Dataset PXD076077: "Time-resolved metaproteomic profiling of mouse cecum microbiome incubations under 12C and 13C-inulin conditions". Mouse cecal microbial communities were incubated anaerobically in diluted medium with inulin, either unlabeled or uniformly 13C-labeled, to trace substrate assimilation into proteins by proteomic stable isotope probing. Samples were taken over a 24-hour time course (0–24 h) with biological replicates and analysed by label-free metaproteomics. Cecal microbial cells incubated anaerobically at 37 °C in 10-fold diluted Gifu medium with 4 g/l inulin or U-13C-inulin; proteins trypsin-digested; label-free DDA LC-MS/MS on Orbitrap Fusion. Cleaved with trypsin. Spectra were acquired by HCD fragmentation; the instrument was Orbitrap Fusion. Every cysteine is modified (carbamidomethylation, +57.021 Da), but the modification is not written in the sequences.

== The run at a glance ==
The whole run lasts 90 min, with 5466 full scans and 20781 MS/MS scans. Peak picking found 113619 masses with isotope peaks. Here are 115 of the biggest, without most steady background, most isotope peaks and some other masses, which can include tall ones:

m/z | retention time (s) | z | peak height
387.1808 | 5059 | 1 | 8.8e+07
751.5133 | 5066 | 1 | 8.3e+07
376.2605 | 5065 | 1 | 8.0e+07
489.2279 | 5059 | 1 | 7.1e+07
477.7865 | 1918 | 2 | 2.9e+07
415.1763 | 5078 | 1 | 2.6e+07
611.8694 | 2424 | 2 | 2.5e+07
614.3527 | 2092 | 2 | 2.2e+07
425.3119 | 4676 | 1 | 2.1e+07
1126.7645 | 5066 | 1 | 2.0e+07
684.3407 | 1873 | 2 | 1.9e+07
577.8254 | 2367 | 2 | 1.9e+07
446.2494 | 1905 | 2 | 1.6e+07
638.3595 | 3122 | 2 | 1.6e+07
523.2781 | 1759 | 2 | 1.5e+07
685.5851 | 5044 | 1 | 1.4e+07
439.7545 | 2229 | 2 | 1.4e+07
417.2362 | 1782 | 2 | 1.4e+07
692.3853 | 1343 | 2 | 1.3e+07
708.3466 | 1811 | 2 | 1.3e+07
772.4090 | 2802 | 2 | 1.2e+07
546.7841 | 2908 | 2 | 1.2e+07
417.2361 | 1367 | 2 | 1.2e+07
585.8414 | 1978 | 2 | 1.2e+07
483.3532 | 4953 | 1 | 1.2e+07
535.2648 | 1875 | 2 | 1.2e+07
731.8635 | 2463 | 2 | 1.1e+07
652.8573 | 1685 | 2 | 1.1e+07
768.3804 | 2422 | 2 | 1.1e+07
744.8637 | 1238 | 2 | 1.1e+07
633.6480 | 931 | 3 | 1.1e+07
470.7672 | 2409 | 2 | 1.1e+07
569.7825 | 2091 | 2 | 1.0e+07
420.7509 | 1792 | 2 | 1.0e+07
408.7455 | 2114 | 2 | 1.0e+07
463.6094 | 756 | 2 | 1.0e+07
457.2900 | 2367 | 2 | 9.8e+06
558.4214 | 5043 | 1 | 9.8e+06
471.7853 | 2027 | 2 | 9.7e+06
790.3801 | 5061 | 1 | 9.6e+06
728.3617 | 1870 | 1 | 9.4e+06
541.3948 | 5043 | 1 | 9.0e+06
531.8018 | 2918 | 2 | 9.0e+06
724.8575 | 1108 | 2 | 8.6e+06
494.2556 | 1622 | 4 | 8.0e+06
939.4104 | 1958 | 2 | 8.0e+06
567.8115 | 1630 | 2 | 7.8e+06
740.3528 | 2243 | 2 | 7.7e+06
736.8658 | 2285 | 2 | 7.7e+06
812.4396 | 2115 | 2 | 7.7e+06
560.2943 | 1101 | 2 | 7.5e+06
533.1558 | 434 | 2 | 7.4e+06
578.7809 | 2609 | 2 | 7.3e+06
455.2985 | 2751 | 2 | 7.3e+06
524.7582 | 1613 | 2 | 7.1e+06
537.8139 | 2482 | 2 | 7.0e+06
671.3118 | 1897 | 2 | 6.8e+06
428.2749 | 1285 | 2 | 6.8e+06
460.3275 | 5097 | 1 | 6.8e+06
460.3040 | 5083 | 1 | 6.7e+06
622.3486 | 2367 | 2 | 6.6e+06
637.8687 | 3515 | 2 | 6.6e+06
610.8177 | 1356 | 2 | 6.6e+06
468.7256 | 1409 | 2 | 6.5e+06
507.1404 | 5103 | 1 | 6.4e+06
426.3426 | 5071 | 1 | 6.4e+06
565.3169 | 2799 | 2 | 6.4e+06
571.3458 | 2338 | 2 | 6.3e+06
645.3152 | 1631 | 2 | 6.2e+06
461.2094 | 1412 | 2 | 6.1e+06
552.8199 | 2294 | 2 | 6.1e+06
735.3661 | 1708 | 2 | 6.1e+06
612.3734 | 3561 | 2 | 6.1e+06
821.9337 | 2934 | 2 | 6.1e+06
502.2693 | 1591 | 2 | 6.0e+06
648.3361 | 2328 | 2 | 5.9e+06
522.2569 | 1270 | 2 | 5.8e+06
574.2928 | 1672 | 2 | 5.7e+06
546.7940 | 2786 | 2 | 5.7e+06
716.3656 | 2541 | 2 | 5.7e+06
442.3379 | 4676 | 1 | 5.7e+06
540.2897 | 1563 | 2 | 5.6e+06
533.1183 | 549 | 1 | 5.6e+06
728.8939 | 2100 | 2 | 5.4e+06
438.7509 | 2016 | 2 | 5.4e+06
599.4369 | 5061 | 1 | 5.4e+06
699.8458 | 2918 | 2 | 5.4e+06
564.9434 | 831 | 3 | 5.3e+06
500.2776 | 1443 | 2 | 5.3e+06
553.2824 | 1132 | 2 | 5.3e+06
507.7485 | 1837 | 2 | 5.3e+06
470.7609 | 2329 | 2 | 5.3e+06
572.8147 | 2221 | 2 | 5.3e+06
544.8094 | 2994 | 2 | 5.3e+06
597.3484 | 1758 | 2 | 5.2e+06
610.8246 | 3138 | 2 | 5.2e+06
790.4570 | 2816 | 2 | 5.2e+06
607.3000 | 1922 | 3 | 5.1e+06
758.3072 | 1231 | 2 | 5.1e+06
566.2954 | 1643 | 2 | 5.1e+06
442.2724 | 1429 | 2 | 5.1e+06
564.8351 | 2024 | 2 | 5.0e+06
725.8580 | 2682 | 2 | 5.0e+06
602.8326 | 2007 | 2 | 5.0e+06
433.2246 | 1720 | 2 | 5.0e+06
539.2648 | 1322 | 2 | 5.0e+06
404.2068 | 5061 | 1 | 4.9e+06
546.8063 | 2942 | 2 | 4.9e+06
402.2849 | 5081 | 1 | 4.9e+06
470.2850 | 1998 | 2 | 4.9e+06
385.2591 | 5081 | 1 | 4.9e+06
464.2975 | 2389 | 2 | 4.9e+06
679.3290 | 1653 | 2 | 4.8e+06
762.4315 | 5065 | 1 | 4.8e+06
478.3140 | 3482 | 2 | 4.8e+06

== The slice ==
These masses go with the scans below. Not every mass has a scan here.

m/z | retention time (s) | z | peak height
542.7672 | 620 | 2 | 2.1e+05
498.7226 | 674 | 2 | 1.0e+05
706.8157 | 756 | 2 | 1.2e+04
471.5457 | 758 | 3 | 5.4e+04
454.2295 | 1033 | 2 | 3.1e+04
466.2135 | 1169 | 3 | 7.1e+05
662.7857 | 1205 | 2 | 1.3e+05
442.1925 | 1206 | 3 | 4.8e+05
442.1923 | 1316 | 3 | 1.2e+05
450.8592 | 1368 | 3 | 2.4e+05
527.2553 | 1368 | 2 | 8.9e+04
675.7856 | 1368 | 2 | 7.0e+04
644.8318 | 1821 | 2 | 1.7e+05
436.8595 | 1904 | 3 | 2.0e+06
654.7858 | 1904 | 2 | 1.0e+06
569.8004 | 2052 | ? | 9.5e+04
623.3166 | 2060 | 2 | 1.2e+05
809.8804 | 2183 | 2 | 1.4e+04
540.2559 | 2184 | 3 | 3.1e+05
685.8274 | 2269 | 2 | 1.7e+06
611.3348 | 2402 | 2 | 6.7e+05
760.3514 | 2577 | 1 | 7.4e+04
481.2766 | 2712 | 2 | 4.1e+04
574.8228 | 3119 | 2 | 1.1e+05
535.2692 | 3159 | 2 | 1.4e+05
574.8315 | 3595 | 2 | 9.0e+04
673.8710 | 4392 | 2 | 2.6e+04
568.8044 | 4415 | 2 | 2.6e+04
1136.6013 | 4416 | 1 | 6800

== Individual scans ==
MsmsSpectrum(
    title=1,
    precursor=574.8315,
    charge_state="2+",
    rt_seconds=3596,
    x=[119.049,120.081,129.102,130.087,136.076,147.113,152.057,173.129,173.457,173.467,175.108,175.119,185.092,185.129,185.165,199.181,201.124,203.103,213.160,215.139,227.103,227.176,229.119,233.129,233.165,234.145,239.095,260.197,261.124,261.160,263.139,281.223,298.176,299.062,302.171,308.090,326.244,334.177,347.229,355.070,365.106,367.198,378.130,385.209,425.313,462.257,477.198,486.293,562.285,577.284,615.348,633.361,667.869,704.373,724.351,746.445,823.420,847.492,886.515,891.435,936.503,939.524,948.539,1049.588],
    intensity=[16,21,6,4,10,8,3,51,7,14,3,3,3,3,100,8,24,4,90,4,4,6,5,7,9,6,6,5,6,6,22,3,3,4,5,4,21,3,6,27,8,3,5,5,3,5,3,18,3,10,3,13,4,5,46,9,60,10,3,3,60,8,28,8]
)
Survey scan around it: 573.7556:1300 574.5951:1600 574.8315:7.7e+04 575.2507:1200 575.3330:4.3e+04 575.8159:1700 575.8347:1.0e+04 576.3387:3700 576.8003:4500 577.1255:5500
Interpreted peaks: 147.11 y1+; 234.15 y2+; 347.23 y3+; 462.26 y4+; 577.28 y5+; 724.35 y6+; 823.42 y7+; 936.50 y8+; 1049.59 y9+; 213.16 b2+; 326.24 b3+; 425.31 b4+; 129.10 y1-H2O+; 130.09 y1-NH3+; 185.17 a2+; 173.13 internal LS-CO; 199.18 internal LI-CO; 201.12 internal LS; 227.18 internal LI; 229.12 internal DL; 378.13 internal FDD; 477.20 internal VFDD; 120.08 F immonium
Top candidate: VLIVFDDLSK
Confidence: high, 99%

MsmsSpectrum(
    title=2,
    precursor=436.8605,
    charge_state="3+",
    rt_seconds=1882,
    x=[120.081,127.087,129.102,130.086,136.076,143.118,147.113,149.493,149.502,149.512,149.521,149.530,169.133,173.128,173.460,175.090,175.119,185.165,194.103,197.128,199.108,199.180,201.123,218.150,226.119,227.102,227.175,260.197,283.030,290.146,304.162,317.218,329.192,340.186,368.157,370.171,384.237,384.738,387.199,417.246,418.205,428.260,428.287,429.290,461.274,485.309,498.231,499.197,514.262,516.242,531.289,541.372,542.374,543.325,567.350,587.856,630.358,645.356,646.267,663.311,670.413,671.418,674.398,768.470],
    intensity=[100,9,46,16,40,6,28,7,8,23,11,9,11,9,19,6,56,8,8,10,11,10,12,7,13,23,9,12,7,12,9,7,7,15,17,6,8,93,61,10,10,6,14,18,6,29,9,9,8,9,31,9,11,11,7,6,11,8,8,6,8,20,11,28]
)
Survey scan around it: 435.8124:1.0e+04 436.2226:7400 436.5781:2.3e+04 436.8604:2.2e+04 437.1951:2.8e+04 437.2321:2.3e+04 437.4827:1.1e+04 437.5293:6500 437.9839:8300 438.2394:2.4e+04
Interpreted peaks: 175.12 y1+; 290.15 y2+; 387.20 y3+; 194.10 y3++; 516.24 y4+; 663.31 y5+; 368.16 b3+; 499.20 b4+; 646.27 b5+; 370.17 y3-NH3+; 498.23 y4-H2O+; 120.08 F immonium
Top candidate: TEHMFFEPDR
Confidence: high, 99%

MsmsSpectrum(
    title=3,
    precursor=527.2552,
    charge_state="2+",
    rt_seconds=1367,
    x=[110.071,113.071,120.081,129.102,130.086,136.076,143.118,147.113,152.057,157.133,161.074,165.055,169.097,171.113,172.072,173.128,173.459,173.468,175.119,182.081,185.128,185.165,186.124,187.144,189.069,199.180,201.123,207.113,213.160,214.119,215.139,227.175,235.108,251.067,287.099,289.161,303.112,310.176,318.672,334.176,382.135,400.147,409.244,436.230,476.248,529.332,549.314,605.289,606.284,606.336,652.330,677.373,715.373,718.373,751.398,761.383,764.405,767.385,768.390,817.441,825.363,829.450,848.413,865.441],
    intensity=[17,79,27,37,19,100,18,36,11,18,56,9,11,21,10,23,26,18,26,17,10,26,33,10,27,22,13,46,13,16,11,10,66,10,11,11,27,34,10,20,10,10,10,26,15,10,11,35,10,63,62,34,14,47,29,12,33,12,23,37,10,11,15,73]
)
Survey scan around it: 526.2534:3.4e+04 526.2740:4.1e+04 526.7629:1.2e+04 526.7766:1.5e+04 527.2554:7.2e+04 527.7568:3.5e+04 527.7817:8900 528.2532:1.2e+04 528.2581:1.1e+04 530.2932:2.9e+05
Interpreted peaks: 147.11 y1+; 310.18 y2+; 409.24 y3+; 652.33 y5+; 751.40 y6+; 865.44 y7+; 189.07 b2+; 303.11 b3+; 129.10 y1-H2O+; 130.09 y1-NH3+; 848.41 y7-NH3+; 161.07 a2+; 136.08 Y immonium
Top candidate: GMNVDQVYK
Confidence: high, 99%

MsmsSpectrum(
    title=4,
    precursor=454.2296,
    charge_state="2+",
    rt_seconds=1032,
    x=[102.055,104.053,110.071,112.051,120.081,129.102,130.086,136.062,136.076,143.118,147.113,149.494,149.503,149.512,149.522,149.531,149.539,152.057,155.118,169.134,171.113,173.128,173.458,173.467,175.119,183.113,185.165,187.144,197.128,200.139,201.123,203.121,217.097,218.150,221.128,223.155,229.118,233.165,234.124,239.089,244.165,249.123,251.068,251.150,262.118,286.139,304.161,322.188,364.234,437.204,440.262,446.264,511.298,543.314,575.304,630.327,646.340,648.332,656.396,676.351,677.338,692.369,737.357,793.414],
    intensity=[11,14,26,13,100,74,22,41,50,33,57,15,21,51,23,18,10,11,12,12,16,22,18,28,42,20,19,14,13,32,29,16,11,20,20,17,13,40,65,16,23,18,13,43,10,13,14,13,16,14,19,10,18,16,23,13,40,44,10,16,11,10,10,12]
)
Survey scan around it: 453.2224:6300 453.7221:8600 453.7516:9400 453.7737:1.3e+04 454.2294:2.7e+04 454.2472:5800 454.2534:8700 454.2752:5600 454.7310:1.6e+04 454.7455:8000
Interpreted peaks: 147.11 y1+; 218.15 y2+; 446.26 y4+; 575.30 y5+; 646.34 y6+; 793.41 y7+; 262.12 b2+; 129.10 y1-H2O+; 130.09 y1-NH3+; 200.14 y2-H2O+; 201.12 y2-NH3+; 234.12 a2+; 102.06 E immonium; 120.08 F immonium
Top candidate: NFAEEVAK
Confidence: high, 99%

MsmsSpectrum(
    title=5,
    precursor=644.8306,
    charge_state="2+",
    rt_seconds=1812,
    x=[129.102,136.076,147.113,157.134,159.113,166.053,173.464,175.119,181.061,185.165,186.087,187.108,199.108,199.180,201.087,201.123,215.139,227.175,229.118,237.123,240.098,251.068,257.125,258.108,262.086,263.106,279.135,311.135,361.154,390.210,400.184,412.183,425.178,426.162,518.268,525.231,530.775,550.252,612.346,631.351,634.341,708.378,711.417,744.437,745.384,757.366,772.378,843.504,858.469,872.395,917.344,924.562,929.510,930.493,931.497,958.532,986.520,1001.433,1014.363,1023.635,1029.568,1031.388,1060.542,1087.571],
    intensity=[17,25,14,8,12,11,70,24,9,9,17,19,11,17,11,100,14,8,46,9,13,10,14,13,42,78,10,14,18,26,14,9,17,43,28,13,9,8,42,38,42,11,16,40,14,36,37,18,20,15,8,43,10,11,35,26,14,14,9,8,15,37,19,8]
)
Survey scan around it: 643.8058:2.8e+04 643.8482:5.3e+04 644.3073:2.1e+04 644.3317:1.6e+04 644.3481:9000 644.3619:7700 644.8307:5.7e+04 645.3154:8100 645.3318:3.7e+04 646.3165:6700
Interpreted peaks: 147.11 y1+; 612.35 y5+; 711.42 y6+; 931.50 y8+; 1060.54 y9+; 530.78 y9++; 229.12 b2+; 129.10 y1-H2O+; 201.12 a2+; 136.08 Y immonium
Top candidate: DIEGYVPRPDK
Confidence: high, 99%
Likely interfering peptide: QGAADVLLQSQR, charge 2, m/z 643.35; its peaks: 175.12 y1+; 186.09 b2+; 257.13 b3+; 390.21 y3+; 518.27 y4+; 631.35 y5+; 744.44 y6+; 843.50 y7+; 958.53 y8+; 1029.57 y9+

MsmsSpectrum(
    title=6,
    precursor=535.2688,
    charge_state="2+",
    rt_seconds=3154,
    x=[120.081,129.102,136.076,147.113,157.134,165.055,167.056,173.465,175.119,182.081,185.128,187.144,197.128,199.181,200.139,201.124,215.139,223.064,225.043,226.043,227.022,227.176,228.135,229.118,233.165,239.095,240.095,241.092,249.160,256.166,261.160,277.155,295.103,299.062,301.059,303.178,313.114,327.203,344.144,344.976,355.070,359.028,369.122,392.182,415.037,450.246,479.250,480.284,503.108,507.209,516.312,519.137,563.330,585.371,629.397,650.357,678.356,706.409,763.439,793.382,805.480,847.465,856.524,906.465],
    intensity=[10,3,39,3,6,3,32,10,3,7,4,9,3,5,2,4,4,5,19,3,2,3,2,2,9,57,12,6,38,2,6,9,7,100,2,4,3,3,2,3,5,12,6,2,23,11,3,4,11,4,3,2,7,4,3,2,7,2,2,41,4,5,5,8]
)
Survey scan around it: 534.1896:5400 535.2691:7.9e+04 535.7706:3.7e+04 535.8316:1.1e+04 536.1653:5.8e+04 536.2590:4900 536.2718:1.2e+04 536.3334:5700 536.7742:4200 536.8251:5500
Interpreted peaks: 175.12 y1+; 303.18 y3+; 450.25 y4+; 563.33 y5+; 678.36 y6+; 793.38 y7+; 906.47 y8+; 277.16 b2+; 392.18 b3+; 507.21 b4+; 249.16 a2+; 344.14 internal LDD; 120.08 F immonium; 136.08 Y immonium
Top candidate: YLDDIFGAR
Confidence: high, 99%

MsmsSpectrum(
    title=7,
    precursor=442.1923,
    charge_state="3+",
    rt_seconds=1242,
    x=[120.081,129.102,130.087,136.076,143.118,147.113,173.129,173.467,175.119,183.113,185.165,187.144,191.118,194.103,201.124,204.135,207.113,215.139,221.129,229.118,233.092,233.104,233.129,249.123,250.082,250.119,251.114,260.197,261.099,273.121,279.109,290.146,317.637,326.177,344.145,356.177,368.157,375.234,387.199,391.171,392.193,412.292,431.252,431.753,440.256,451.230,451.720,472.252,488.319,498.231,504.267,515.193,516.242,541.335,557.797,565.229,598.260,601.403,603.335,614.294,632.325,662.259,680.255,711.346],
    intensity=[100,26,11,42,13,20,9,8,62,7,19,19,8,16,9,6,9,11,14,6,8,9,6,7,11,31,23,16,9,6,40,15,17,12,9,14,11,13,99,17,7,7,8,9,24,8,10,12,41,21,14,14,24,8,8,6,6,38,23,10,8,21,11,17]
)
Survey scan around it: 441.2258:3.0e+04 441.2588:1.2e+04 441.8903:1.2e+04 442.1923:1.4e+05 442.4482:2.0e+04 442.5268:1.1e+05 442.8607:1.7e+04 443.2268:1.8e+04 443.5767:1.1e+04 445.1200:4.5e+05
Compared with scan 2, this peptide measures about 16.00 Da heavier. The peaks in common include that scan's b3+, y1+, y2+, y3+, y3++ and y4+. Shifted by that mass: scan 2's b4+ to 515.19, b5+ to 662.26.
Interpreted peaks: 175.12 y1+; 290.15 y2+; 387.20 y3+; 194.10 y3++; 516.24 y4+; 368.16 b3+; 515.19 b4+; 662.26 b5+; 273.12 y2-NH3+; 498.23 y4-H2O+; 598.26 b5-CH4SO+; 120.08 F immonium
Top candidate: TEHM[Oxidation]FFEPDR
Confidence: high, 99%

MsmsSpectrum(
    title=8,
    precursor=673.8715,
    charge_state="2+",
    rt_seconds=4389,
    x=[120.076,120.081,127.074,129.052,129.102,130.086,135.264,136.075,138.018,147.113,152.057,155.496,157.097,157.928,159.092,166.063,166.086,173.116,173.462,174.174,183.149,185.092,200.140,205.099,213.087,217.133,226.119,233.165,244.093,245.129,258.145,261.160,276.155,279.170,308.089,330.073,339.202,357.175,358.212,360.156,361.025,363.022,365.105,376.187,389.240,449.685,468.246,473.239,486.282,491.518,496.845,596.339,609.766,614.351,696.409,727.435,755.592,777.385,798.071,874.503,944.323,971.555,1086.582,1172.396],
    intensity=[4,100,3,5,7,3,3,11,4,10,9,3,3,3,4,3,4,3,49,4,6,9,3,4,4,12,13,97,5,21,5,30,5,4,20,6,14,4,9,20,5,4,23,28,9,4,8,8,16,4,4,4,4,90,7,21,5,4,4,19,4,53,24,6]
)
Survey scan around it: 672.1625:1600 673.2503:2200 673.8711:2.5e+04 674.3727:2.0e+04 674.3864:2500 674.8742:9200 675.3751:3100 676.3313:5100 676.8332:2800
Interpreted peaks: 147.11 y1+; 276.16 y2+; 389.24 y3+; 614.35 y5+; 727.44 y6+; 874.50 y7+; 971.56 y8+; 486.28 y8++; 1086.58 y9+; 261.16 b2+; 376.19 b3+; 473.24 b4+; 129.10 y1-H2O+; 130.09 y1-NH3+; 258.15 y2-H2O+; 596.34 y5-H2O+; 233.17 a2+; 185.09 internal DP-CO; 213.09 internal DP; 217.13 internal PF-CO; 226.12 internal PQ; 245.13 internal PF; 339.20 internal LPQ; 358.21 internal PFL; 360.16 internal DPF; 468.25 internal PQIE; 696.41 internal PFLPQI; 120.08 F immonium
Top candidate: FLDPFLPQIEK
Confidence: high, 99%

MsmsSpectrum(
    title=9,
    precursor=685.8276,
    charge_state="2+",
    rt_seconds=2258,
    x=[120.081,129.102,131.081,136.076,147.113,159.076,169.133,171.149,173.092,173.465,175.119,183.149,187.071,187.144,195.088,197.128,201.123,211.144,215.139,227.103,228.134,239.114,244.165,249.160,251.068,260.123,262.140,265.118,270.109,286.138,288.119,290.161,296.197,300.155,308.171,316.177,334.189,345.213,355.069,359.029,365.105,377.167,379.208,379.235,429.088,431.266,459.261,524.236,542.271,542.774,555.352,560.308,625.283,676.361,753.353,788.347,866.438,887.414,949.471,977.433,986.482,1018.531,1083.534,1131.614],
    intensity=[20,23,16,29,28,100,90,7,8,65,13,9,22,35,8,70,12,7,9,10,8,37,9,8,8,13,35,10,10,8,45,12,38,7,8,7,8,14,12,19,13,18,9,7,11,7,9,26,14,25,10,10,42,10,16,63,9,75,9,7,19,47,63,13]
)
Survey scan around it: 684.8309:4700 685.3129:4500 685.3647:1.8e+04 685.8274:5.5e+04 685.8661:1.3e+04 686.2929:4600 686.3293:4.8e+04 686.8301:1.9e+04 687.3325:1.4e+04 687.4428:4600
Interpreted peaks: 147.11 y1+; 262.14 y2+; 377.17 y3+; 524.24 y4+; 625.28 y5+; 788.35 y6+; 887.41 y7+; 986.48 y8+; 1083.53 y9+; 542.27 y9++; 159.08 b2+; 288.12 b3+; 129.10 y1-H2O+; 270.11 b3-H2O+; 131.08 a2+; 260.12 a3+; 169.13 internal PV-CO; 187.07 internal GE; 197.13 internal PV; 227.10 internal EP; 265.12 internal YT; 296.20 internal PVV; 459.26 internal PVVY; 560.31 internal PVVYT; 120.08 F immonium; 136.08 Y immonium
Top candidate: TGEPVVYTFDDK
Confidence: high, 99%

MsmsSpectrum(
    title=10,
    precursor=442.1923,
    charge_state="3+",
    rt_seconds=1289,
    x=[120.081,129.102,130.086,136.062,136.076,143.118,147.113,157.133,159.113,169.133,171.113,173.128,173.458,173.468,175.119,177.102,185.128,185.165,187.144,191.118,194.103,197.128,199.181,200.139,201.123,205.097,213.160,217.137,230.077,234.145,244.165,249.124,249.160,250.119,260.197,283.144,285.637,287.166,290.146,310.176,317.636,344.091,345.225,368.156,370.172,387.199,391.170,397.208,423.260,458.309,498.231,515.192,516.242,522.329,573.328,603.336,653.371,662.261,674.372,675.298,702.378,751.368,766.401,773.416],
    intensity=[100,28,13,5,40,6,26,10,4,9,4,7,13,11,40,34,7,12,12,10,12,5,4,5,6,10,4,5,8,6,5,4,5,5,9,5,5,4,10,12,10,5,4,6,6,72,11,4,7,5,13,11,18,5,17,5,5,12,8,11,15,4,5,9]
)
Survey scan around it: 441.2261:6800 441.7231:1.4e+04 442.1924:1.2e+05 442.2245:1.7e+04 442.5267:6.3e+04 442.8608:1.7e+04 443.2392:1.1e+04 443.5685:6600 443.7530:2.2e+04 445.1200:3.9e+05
Same precursor as scan 7. Recurring here: that scan's b3+, b4+, b5+, y1+, y2+, y3+, y3++ and y4+.
Interpreted peaks: 175.12 y1+; 290.15 y2+; 387.20 y3+; 194.10 y3++; 516.24 y4+; 368.16 b3+; 515.19 b4+; 662.26 b5+; 370.17 y3-NH3+; 498.23 y4-H2O+; 120.08 F immonium
Top candidate: TEHM[Oxidation]FFEPDR
Confidence: high, 99%

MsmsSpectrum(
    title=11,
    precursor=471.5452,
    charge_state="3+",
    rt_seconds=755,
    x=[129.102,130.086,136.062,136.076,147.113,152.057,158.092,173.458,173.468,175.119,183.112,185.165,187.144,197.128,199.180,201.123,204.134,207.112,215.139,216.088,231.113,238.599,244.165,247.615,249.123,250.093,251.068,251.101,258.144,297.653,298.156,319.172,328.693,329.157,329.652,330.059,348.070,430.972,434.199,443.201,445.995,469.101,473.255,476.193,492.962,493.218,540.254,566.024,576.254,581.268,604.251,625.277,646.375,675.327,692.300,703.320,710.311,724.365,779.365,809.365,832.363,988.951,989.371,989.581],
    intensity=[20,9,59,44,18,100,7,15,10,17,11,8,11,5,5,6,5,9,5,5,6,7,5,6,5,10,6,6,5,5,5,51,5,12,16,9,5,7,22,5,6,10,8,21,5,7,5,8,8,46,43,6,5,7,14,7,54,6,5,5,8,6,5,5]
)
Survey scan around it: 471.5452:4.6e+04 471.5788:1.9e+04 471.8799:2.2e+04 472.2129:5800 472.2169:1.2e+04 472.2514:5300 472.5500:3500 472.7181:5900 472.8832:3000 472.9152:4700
Interpreted peaks: 175.12 y1+; 319.17 y3+; 434.20 y4+; 581.27 y5+; 710.31 y6+; 329.16 b3+; 476.19 b4+; 238.60 b4++; 604.25 b5+; 703.32 b6+; 832.36 b7+; 158.09 y1-NH3+; 692.30 y6-H2O+; 540.25 b5-CH4SO+; 576.25 a5+; 675.33 a6+
Top candidate: RGDM[Oxidation]QVEFDGSR
Confidence: high, 99%

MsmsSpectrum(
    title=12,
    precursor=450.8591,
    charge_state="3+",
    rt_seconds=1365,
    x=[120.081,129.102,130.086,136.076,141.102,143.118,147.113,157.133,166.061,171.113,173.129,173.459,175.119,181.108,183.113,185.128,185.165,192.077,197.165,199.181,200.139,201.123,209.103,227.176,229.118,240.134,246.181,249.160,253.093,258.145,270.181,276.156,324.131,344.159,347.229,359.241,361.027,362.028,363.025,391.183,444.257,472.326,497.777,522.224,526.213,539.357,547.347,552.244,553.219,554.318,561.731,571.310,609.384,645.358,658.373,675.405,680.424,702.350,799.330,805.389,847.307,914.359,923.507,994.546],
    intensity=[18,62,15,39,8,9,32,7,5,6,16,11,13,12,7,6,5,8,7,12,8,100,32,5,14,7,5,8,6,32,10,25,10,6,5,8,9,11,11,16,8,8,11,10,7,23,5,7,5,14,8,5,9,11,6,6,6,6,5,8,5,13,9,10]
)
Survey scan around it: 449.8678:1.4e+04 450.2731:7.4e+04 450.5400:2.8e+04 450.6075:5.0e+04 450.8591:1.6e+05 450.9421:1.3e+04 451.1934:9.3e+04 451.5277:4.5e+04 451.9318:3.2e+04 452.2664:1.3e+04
Interpreted peaks: 147.11 y1+; 276.16 y2+; 391.18 y3+; 522.22 y4+; 799.33 y6+; 914.36 y7+; 526.21 y8++; 561.73 y9++; 229.12 b2+; 552.24 b5+; 129.10 y1-H2O+; 130.09 y1-NH3+; 258.15 y2-H2O+; 553.22 y9-NH3++; 201.12 a2+; 324.13 internal AHD; 136.08 Y immonium
Top candidate: DLAHDYNMDEK
Confidence: high, 99%
Likely interfering peptide: KIIADQAHLLAR, charge 3, m/z 450.27; its peaks: 175.12 y1+; 359.24 y3+; 472.33 y4+; 609.38 y5+; 680.42 y6+; 923.51 y8+; 994.55 y9+

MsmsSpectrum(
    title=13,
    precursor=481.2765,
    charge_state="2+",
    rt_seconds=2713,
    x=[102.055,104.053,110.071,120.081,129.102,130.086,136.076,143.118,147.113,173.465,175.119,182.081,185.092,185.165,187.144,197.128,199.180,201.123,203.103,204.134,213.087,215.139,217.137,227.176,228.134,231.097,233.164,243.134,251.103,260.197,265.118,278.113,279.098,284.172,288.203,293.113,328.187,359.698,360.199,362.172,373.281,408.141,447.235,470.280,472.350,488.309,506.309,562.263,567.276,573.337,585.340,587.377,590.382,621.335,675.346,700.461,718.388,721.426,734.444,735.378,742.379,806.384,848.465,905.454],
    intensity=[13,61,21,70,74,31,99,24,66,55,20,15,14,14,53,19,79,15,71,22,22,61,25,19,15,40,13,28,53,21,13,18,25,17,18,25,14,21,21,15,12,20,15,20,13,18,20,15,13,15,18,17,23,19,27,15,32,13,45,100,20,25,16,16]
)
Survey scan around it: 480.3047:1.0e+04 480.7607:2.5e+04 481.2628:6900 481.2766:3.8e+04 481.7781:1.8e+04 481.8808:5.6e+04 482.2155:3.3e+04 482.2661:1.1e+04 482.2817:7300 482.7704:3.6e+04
Interpreted peaks: nothing assigned
Top candidate: unknown

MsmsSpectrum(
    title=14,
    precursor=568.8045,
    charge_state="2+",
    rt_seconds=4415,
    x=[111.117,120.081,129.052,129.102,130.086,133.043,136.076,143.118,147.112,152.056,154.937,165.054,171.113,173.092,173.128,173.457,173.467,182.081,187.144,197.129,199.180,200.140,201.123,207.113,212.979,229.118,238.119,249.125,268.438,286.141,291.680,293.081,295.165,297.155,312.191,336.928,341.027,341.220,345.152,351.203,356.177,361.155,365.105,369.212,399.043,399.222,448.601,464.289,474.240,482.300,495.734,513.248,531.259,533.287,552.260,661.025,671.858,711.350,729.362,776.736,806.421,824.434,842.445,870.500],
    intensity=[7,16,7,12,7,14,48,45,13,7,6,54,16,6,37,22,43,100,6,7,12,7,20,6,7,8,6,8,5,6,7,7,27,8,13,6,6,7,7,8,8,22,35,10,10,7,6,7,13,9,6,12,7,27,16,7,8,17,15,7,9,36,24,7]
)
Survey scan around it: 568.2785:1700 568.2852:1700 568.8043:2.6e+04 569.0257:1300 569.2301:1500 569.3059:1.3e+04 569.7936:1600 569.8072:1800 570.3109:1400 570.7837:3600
Interpreted peaks: 182.08 y1+; 295.17 y2+; 201.12 b2+; 361.16 b3+; 474.24 b4+; 531.26 b5+; 729.36 b7+; 842.45 b8+; 513.25 b5-H2O+; 711.35 b7-H2O+; 824.43 b8-H2O+; 173.13 a2+; 312.19 internal PTL; 369.21 internal LGPT; 133.04 C(cam) immonium; 136.08 Y immonium
Top candidate: SLCLGPTLIY
Confidence: high, 99%

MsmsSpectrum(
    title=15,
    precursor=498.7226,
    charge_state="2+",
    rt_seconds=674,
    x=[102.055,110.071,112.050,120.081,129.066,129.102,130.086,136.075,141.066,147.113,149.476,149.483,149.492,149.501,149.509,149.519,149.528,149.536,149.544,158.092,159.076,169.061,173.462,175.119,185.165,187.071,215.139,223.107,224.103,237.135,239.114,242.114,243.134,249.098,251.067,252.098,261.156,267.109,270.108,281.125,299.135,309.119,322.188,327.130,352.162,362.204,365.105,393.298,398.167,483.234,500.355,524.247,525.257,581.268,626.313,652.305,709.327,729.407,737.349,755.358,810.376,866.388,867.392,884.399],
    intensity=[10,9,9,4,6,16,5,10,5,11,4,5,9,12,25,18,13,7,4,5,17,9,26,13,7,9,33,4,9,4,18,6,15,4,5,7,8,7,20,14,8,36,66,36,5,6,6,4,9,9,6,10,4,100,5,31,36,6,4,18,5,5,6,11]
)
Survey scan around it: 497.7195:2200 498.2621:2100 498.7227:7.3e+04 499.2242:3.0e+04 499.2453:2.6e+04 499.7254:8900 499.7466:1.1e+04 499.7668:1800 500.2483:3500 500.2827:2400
Interpreted peaks: 175.12 y1+; 322.19 y2+; 524.25 y4+; 581.27 y5+; 652.31 y6+; 709.33 y7+; 810.38 y8+; 867.39 y9+; 187.07 b2+; 158.09 y1-NH3+; 169.06 b2-H2O+; 270.11 b3-H2O+; 327.13 b4-H2O+; 398.17 b5-H2O+; 102.06 a1+; 159.08 a2+; 129.07 internal GA; 120.08 F immonium
Top candidate: EGTGAGSDFR
Confidence: high, 99%

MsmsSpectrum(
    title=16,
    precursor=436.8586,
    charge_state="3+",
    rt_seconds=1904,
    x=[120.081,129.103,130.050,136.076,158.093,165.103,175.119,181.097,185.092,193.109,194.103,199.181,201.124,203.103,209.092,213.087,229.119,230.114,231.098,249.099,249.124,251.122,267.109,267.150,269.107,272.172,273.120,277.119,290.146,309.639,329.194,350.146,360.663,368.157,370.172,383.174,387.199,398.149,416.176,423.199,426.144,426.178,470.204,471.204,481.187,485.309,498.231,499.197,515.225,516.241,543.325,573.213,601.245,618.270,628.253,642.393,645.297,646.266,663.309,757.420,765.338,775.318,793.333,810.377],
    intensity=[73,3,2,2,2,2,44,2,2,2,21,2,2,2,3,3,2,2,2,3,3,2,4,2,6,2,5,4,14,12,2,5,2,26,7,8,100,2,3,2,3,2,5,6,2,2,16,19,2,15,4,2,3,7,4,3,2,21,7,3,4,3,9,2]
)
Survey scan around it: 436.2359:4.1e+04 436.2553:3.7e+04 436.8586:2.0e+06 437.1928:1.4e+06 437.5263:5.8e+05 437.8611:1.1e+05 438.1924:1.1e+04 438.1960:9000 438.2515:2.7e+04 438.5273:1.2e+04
Same precursor as scan 2 and at about the same time. The peaks in common include scan 2's b4+, b5+, y1+, y2+, y3+, y3++, y4+ and y5+.
Interpreted peaks: 175.12 y1+; 290.15 y2+; 387.20 y3+; 194.10 y3++; 516.24 y4+; 663.31 y5+; 810.38 y6+; 231.10 b2+; 368.16 b3+; 499.20 b4+; 646.27 b5+; 793.33 b6+; 158.09 y1-NH3+; 273.12 y2-NH3+; 370.17 y3-NH3+; 498.23 y4-H2O+; 645.30 y5-H2O+; 213.09 b2-H2O+; 350.15 b3-H2O+; 481.19 b4-H2O+; 628.25 b5-H2O+; 775.32 b6-H2O+; 203.10 a2+; 471.20 a4+; 618.27 a5+; 765.34 a6+; 249.10 internal EH-H2O; 249.12 internal FE-CO; 267.11 internal EH; 269.11 internal HM; 277.12 internal FE; 398.15 internal EHM; 416.18 internal HMF; 120.08 F immonium
Top candidate: TEHMFFEPDR
Confidence: high, 99%

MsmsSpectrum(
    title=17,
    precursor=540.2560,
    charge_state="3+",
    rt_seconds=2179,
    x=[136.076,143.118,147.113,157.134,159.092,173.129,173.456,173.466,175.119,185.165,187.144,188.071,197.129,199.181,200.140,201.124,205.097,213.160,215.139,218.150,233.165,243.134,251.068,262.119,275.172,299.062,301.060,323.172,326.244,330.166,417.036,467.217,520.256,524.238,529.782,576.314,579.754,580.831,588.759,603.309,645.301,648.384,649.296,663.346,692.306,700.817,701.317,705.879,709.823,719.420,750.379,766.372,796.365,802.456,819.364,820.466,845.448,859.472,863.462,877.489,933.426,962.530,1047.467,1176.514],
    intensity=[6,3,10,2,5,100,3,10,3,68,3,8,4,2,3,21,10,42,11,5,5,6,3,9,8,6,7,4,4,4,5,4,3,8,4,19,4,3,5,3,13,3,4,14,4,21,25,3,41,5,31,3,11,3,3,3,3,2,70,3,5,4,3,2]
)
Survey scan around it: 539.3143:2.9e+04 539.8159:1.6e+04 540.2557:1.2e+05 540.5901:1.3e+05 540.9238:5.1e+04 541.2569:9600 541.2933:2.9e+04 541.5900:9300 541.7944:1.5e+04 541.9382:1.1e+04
Interpreted peaks: 147.11 y1+; 218.15 y2+; 275.17 y3+; 520.26 y5+; 649.30 y6+; 796.37 y7+; 933.43 y8+; 467.22 y8++; 1047.47 y9+; 524.24 y9++; 1176.51 y10+; 588.76 y10++; 645.30 y11++; 709.82 y12++; 766.37 y13++; 201.12 b2+; 330.17 b3+; 701.32 b12++; 200.14 y2-H2O+; 579.75 y10-H2O++; 700.82 y12-H2O++; 692.31 b12-H2O++; 173.13 a2+; 215.14 internal IE-CO; 243.13 internal IE
Top candidate: SIELENHFENMGAK
Confidence: high, 99%

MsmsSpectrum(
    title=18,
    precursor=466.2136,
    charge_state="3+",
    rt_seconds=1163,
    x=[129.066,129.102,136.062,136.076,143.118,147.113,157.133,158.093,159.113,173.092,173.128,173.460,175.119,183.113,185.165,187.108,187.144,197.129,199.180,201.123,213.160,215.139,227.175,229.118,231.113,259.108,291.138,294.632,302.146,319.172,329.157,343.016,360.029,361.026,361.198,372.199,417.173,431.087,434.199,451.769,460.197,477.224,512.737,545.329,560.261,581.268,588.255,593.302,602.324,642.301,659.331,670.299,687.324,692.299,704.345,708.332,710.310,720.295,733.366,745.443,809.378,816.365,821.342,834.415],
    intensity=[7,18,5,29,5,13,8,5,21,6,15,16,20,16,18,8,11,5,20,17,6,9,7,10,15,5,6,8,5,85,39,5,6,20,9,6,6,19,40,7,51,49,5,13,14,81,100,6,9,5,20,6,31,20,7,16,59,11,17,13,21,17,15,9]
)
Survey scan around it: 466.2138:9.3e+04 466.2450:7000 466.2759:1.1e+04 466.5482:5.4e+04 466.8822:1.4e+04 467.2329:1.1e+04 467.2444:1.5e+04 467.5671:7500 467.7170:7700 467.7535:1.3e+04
Compared with scan 11, this peptide measures about 15.99 Da lighter. The peaks in common include that scan's b3+, y1+, y3+, y4+, y5+ and y6+. Moved by the same mass: scan 11's b4+ to 460.20, b5+ to 588.26, b6+ to 687.32, b7+ to 816.37.
Interpreted peaks: 175.12 y1+; 319.17 y3+; 434.20 y4+; 581.27 y5+; 291.14 y5++; 710.31 y6+; 809.38 y7+; 329.16 b3+; 460.20 b4+; 588.26 b5+; 294.63 b5++; 687.32 b6+; 816.37 b7+; 158.09 y1-NH3+; 302.15 y3-NH3+; 417.17 y4-NH3+; 692.30 y6-H2O+; 670.30 b6-NH3+; 560.26 a5+; 659.33 a6+; 201.12 internal VE-CO; 229.12 internal VE
Top candidate: RGDMQVEFDGSR
Confidence: high, 99%

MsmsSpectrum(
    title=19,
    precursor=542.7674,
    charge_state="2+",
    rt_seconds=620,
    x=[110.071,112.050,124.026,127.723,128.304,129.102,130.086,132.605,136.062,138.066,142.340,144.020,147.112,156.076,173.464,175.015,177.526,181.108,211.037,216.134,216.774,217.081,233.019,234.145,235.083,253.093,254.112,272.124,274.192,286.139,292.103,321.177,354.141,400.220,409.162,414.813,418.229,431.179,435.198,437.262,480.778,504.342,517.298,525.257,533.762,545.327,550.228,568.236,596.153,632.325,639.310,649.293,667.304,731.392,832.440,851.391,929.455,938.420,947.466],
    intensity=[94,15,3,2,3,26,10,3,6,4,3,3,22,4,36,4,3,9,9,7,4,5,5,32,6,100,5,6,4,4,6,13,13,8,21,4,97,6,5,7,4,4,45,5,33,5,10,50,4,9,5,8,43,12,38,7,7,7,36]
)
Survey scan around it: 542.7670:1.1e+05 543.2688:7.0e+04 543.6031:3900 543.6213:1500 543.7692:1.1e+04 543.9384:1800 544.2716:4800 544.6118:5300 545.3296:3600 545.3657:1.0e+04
Interpreted peaks: 147.11 y1+; 234.15 y2+; 321.18 y3+; 418.23 y4+; 517.30 y5+; 632.33 y6+; 731.39 y7+; 832.44 y8+; 947.47 y9+; 253.09 b2+; 354.14 b3+; 568.24 b5+; 667.30 b6+; 851.39 b8+; 938.42 b9+; 129.10 y1-H2O+; 130.09 y1-NH3+; 216.13 y2-H2O+; 400.22 y4-H2O+; 929.46 y9-H2O+; 235.08 b2-H2O+; 435.20 b4-H2O+; 550.23 b5-H2O+; 649.29 b6-H2O+; 639.31 a6+; 533.76 precursor-H2O++; 217.08 internal DT; 254.11 internal PSS-H2O; 272.12 internal PSS; 431.18 internal DTVD; 110.07 H immonium
Top candidate: HDTVDVPSSK
Confidence: high, 99%

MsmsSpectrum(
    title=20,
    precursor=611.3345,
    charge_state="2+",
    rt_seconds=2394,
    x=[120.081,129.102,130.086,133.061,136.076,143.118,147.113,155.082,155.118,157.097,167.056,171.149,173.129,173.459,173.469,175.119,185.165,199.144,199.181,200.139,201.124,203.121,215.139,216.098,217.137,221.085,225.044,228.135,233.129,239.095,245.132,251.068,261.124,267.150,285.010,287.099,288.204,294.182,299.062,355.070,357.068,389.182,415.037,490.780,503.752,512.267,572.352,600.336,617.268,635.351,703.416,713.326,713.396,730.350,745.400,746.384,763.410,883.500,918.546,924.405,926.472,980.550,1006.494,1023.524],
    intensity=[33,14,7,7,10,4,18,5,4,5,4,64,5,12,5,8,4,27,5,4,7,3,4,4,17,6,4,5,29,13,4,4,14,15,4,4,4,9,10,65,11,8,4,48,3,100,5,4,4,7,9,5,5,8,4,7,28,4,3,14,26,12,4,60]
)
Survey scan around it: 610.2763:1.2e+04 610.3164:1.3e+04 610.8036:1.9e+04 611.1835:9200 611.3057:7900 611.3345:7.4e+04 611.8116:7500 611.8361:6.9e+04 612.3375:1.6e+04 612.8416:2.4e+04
Interpreted peaks: 147.11 y1+; 294.18 y2+; 635.35 y5+; 763.41 y6+; 926.47 y7+; 1023.52 y8+; 512.27 y8++; 199.14 b2+; 129.10 y1-H2O+; 130.09 y1-NH3+; 746.38 y6-NH3+; 1006.49 y8-NH3+; 503.75 y8-NH3++; 171.15 a2+; 200.14 internal NL-CO; 228.14 internal NL; 233.13 internal PY-CO; 261.12 internal PY; 389.18 internal PYQ; 617.27 internal PYQNN; 730.35 internal PYQNNL; 120.08 F immonium; 136.08 Y immonium
Top candidate: VVPYQNNLFK
Confidence: high, 99%

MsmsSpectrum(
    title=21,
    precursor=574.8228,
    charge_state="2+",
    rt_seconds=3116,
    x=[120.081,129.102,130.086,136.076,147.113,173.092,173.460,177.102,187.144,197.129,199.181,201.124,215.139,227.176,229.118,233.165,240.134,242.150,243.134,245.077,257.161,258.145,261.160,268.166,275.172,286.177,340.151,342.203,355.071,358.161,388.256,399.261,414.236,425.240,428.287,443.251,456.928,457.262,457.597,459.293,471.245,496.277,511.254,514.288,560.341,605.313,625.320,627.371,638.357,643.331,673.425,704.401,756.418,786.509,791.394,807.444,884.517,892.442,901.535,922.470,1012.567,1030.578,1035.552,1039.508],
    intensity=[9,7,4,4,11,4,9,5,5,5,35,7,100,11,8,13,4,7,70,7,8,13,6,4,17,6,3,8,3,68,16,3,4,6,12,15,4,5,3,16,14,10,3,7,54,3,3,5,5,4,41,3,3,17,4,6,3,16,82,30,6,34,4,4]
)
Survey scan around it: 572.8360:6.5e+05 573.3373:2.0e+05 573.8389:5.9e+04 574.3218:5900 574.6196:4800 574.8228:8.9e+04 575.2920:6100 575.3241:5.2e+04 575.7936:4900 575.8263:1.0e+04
Interpreted peaks: 147.11 y1+; 428.29 y4+; 807.44 y7+; 922.47 y8+; 1035.55 y9+; 227.18 b2+; 342.20 b3+; 443.25 b4+; 129.10 y1-H2O+; 130.09 y1-NH3+; 201.12 y2-NH3+; 425.24 b4-H2O+; 199.18 a2+; 120.08 F immonium
Top candidate: IIDTMFPIAK
Confidence: high, 99%

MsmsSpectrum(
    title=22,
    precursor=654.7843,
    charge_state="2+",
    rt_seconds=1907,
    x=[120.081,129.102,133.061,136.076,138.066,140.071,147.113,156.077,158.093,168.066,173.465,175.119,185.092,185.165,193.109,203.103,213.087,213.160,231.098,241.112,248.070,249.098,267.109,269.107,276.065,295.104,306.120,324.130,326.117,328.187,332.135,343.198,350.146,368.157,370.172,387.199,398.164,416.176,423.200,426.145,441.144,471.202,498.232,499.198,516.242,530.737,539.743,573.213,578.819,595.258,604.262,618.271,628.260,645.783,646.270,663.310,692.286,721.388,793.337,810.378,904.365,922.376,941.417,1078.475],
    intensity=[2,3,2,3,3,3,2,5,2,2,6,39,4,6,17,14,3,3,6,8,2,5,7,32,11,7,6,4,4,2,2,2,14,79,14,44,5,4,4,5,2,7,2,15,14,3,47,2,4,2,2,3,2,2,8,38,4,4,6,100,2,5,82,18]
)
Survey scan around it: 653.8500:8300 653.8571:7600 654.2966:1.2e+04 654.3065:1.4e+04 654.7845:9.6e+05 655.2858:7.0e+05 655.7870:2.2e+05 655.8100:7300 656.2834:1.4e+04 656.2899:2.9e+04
The same neutral mass as scan 16, in a different charge state and at about the same time. Recurring here: scan 16's b4+, b5+, b6+, y1+, y3+, y4+, y5+ and y6+.
Interpreted peaks: 175.12 y1+; 387.20 y3+; 516.24 y4+; 663.31 y5+; 810.38 y6+; 941.42 y7+; 1078.48 y8+; 539.74 y8++; 604.26 y9++; 231.10 b2+; 368.16 b3+; 499.20 b4+; 646.27 b5+; 793.34 b6+; 922.38 b7+; 158.09 y1-NH3+; 370.17 y3-NH3+; 498.23 y4-H2O+; 530.74 y8-H2O++; 595.26 y9-H2O++; 213.09 b2-H2O+; 350.15 b3-H2O+; 628.26 b5-H2O+; 904.37 b7-H2O+; 203.10 a2+; 471.20 a4+; 618.27 a5+; 645.78 precursor-H2O++; 241.11 internal HM-CO; 249.10 internal EH-H2O; 267.11 internal EH; 269.11 internal HM; 416.18 internal HMF; 120.08 F immonium
Top candidate: TEHMFFEPDR
Confidence: high, 99%

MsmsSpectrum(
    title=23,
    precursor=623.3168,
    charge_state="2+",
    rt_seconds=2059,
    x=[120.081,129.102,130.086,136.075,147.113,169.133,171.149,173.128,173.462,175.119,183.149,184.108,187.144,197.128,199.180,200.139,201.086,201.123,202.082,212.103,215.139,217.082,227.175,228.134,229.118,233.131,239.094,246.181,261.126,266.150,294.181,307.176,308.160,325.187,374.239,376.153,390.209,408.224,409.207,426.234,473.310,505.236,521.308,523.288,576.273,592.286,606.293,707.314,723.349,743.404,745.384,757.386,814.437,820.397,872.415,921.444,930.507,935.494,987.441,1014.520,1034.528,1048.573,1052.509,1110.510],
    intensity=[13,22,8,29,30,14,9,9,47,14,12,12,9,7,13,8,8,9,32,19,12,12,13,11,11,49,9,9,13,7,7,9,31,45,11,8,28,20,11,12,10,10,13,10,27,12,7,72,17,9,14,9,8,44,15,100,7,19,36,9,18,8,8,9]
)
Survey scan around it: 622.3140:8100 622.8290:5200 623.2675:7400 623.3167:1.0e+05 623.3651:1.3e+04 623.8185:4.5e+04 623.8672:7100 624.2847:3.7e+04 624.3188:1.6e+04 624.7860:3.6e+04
Interpreted peaks: 175.12 y1+; 390.21 y4+; 505.24 y5+; 576.27 y6+; 707.31 y7+; 820.40 y8+; 921.44 y9+; 1034.53 y10+; 212.10 b2+; 325.19 b3+; 426.23 b4+; 307.18 b3-H2O+; 308.16 b3-NH3+; 408.22 b4-H2O+; 409.21 b4-NH3+; 521.31 b5-H2O+; 184.11 a2+; 187.14 internal IT-CO; 197.13 internal IT-H2O; 215.14 internal IT
Top candidate: NPITIMADSGAR
Confidence: high, 99%
Likely interfering peptide: M[Oxidation]LDDAYNYVK, charge 2, m/z 624.28; its peaks: 147.11 y1+; 246.18 y2+; 261.13 b2+; 376.15 b3+; 523.29 y4+; 757.39 y6+; 872.42 y7+; 987.44 y8+

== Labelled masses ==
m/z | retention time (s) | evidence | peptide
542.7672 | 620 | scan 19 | HDTVDVPSSK
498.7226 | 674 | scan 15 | EGTGAGSDFR
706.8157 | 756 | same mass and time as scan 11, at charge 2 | RGDM[Oxidation]QVEFDGSR
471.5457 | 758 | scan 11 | RGDM[Oxidation]QVEFDGSR
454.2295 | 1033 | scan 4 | NFAEEVAK
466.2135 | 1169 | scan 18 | RGDMQVEFDGSR
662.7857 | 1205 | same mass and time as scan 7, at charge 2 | TEHM[Oxidation]FFEPDR
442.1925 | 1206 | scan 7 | TEHM[Oxidation]FFEPDR
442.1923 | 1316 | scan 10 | TEHM[Oxidation]FFEPDR
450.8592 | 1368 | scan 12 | DLAHDYNMDEK
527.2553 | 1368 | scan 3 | GMNVDQVYK
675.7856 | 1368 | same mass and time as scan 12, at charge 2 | DLAHDYNMDEK
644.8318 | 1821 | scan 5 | DIEGYVPRPDK
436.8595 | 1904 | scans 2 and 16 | TEHMFFEPDR
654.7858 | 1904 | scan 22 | TEHMFFEPDR
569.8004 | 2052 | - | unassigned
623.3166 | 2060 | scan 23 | NPITIMADSGAR
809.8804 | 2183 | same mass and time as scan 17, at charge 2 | SIELENHFENMGAK
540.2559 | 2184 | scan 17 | SIELENHFENMGAK
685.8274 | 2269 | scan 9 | TGEPVVYTFDDK
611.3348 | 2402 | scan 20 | VVPYQNNLFK
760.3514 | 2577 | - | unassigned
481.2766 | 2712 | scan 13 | unassigned
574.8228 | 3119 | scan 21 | IIDTMFPIAK
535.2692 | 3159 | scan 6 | YLDDIFGAR
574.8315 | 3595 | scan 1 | VLIVFDDLSK
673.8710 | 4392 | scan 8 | FLDPFLPQIEK
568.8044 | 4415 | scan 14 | SLCLGPTLIY
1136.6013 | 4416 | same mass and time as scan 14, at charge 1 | SLCLGPTLIY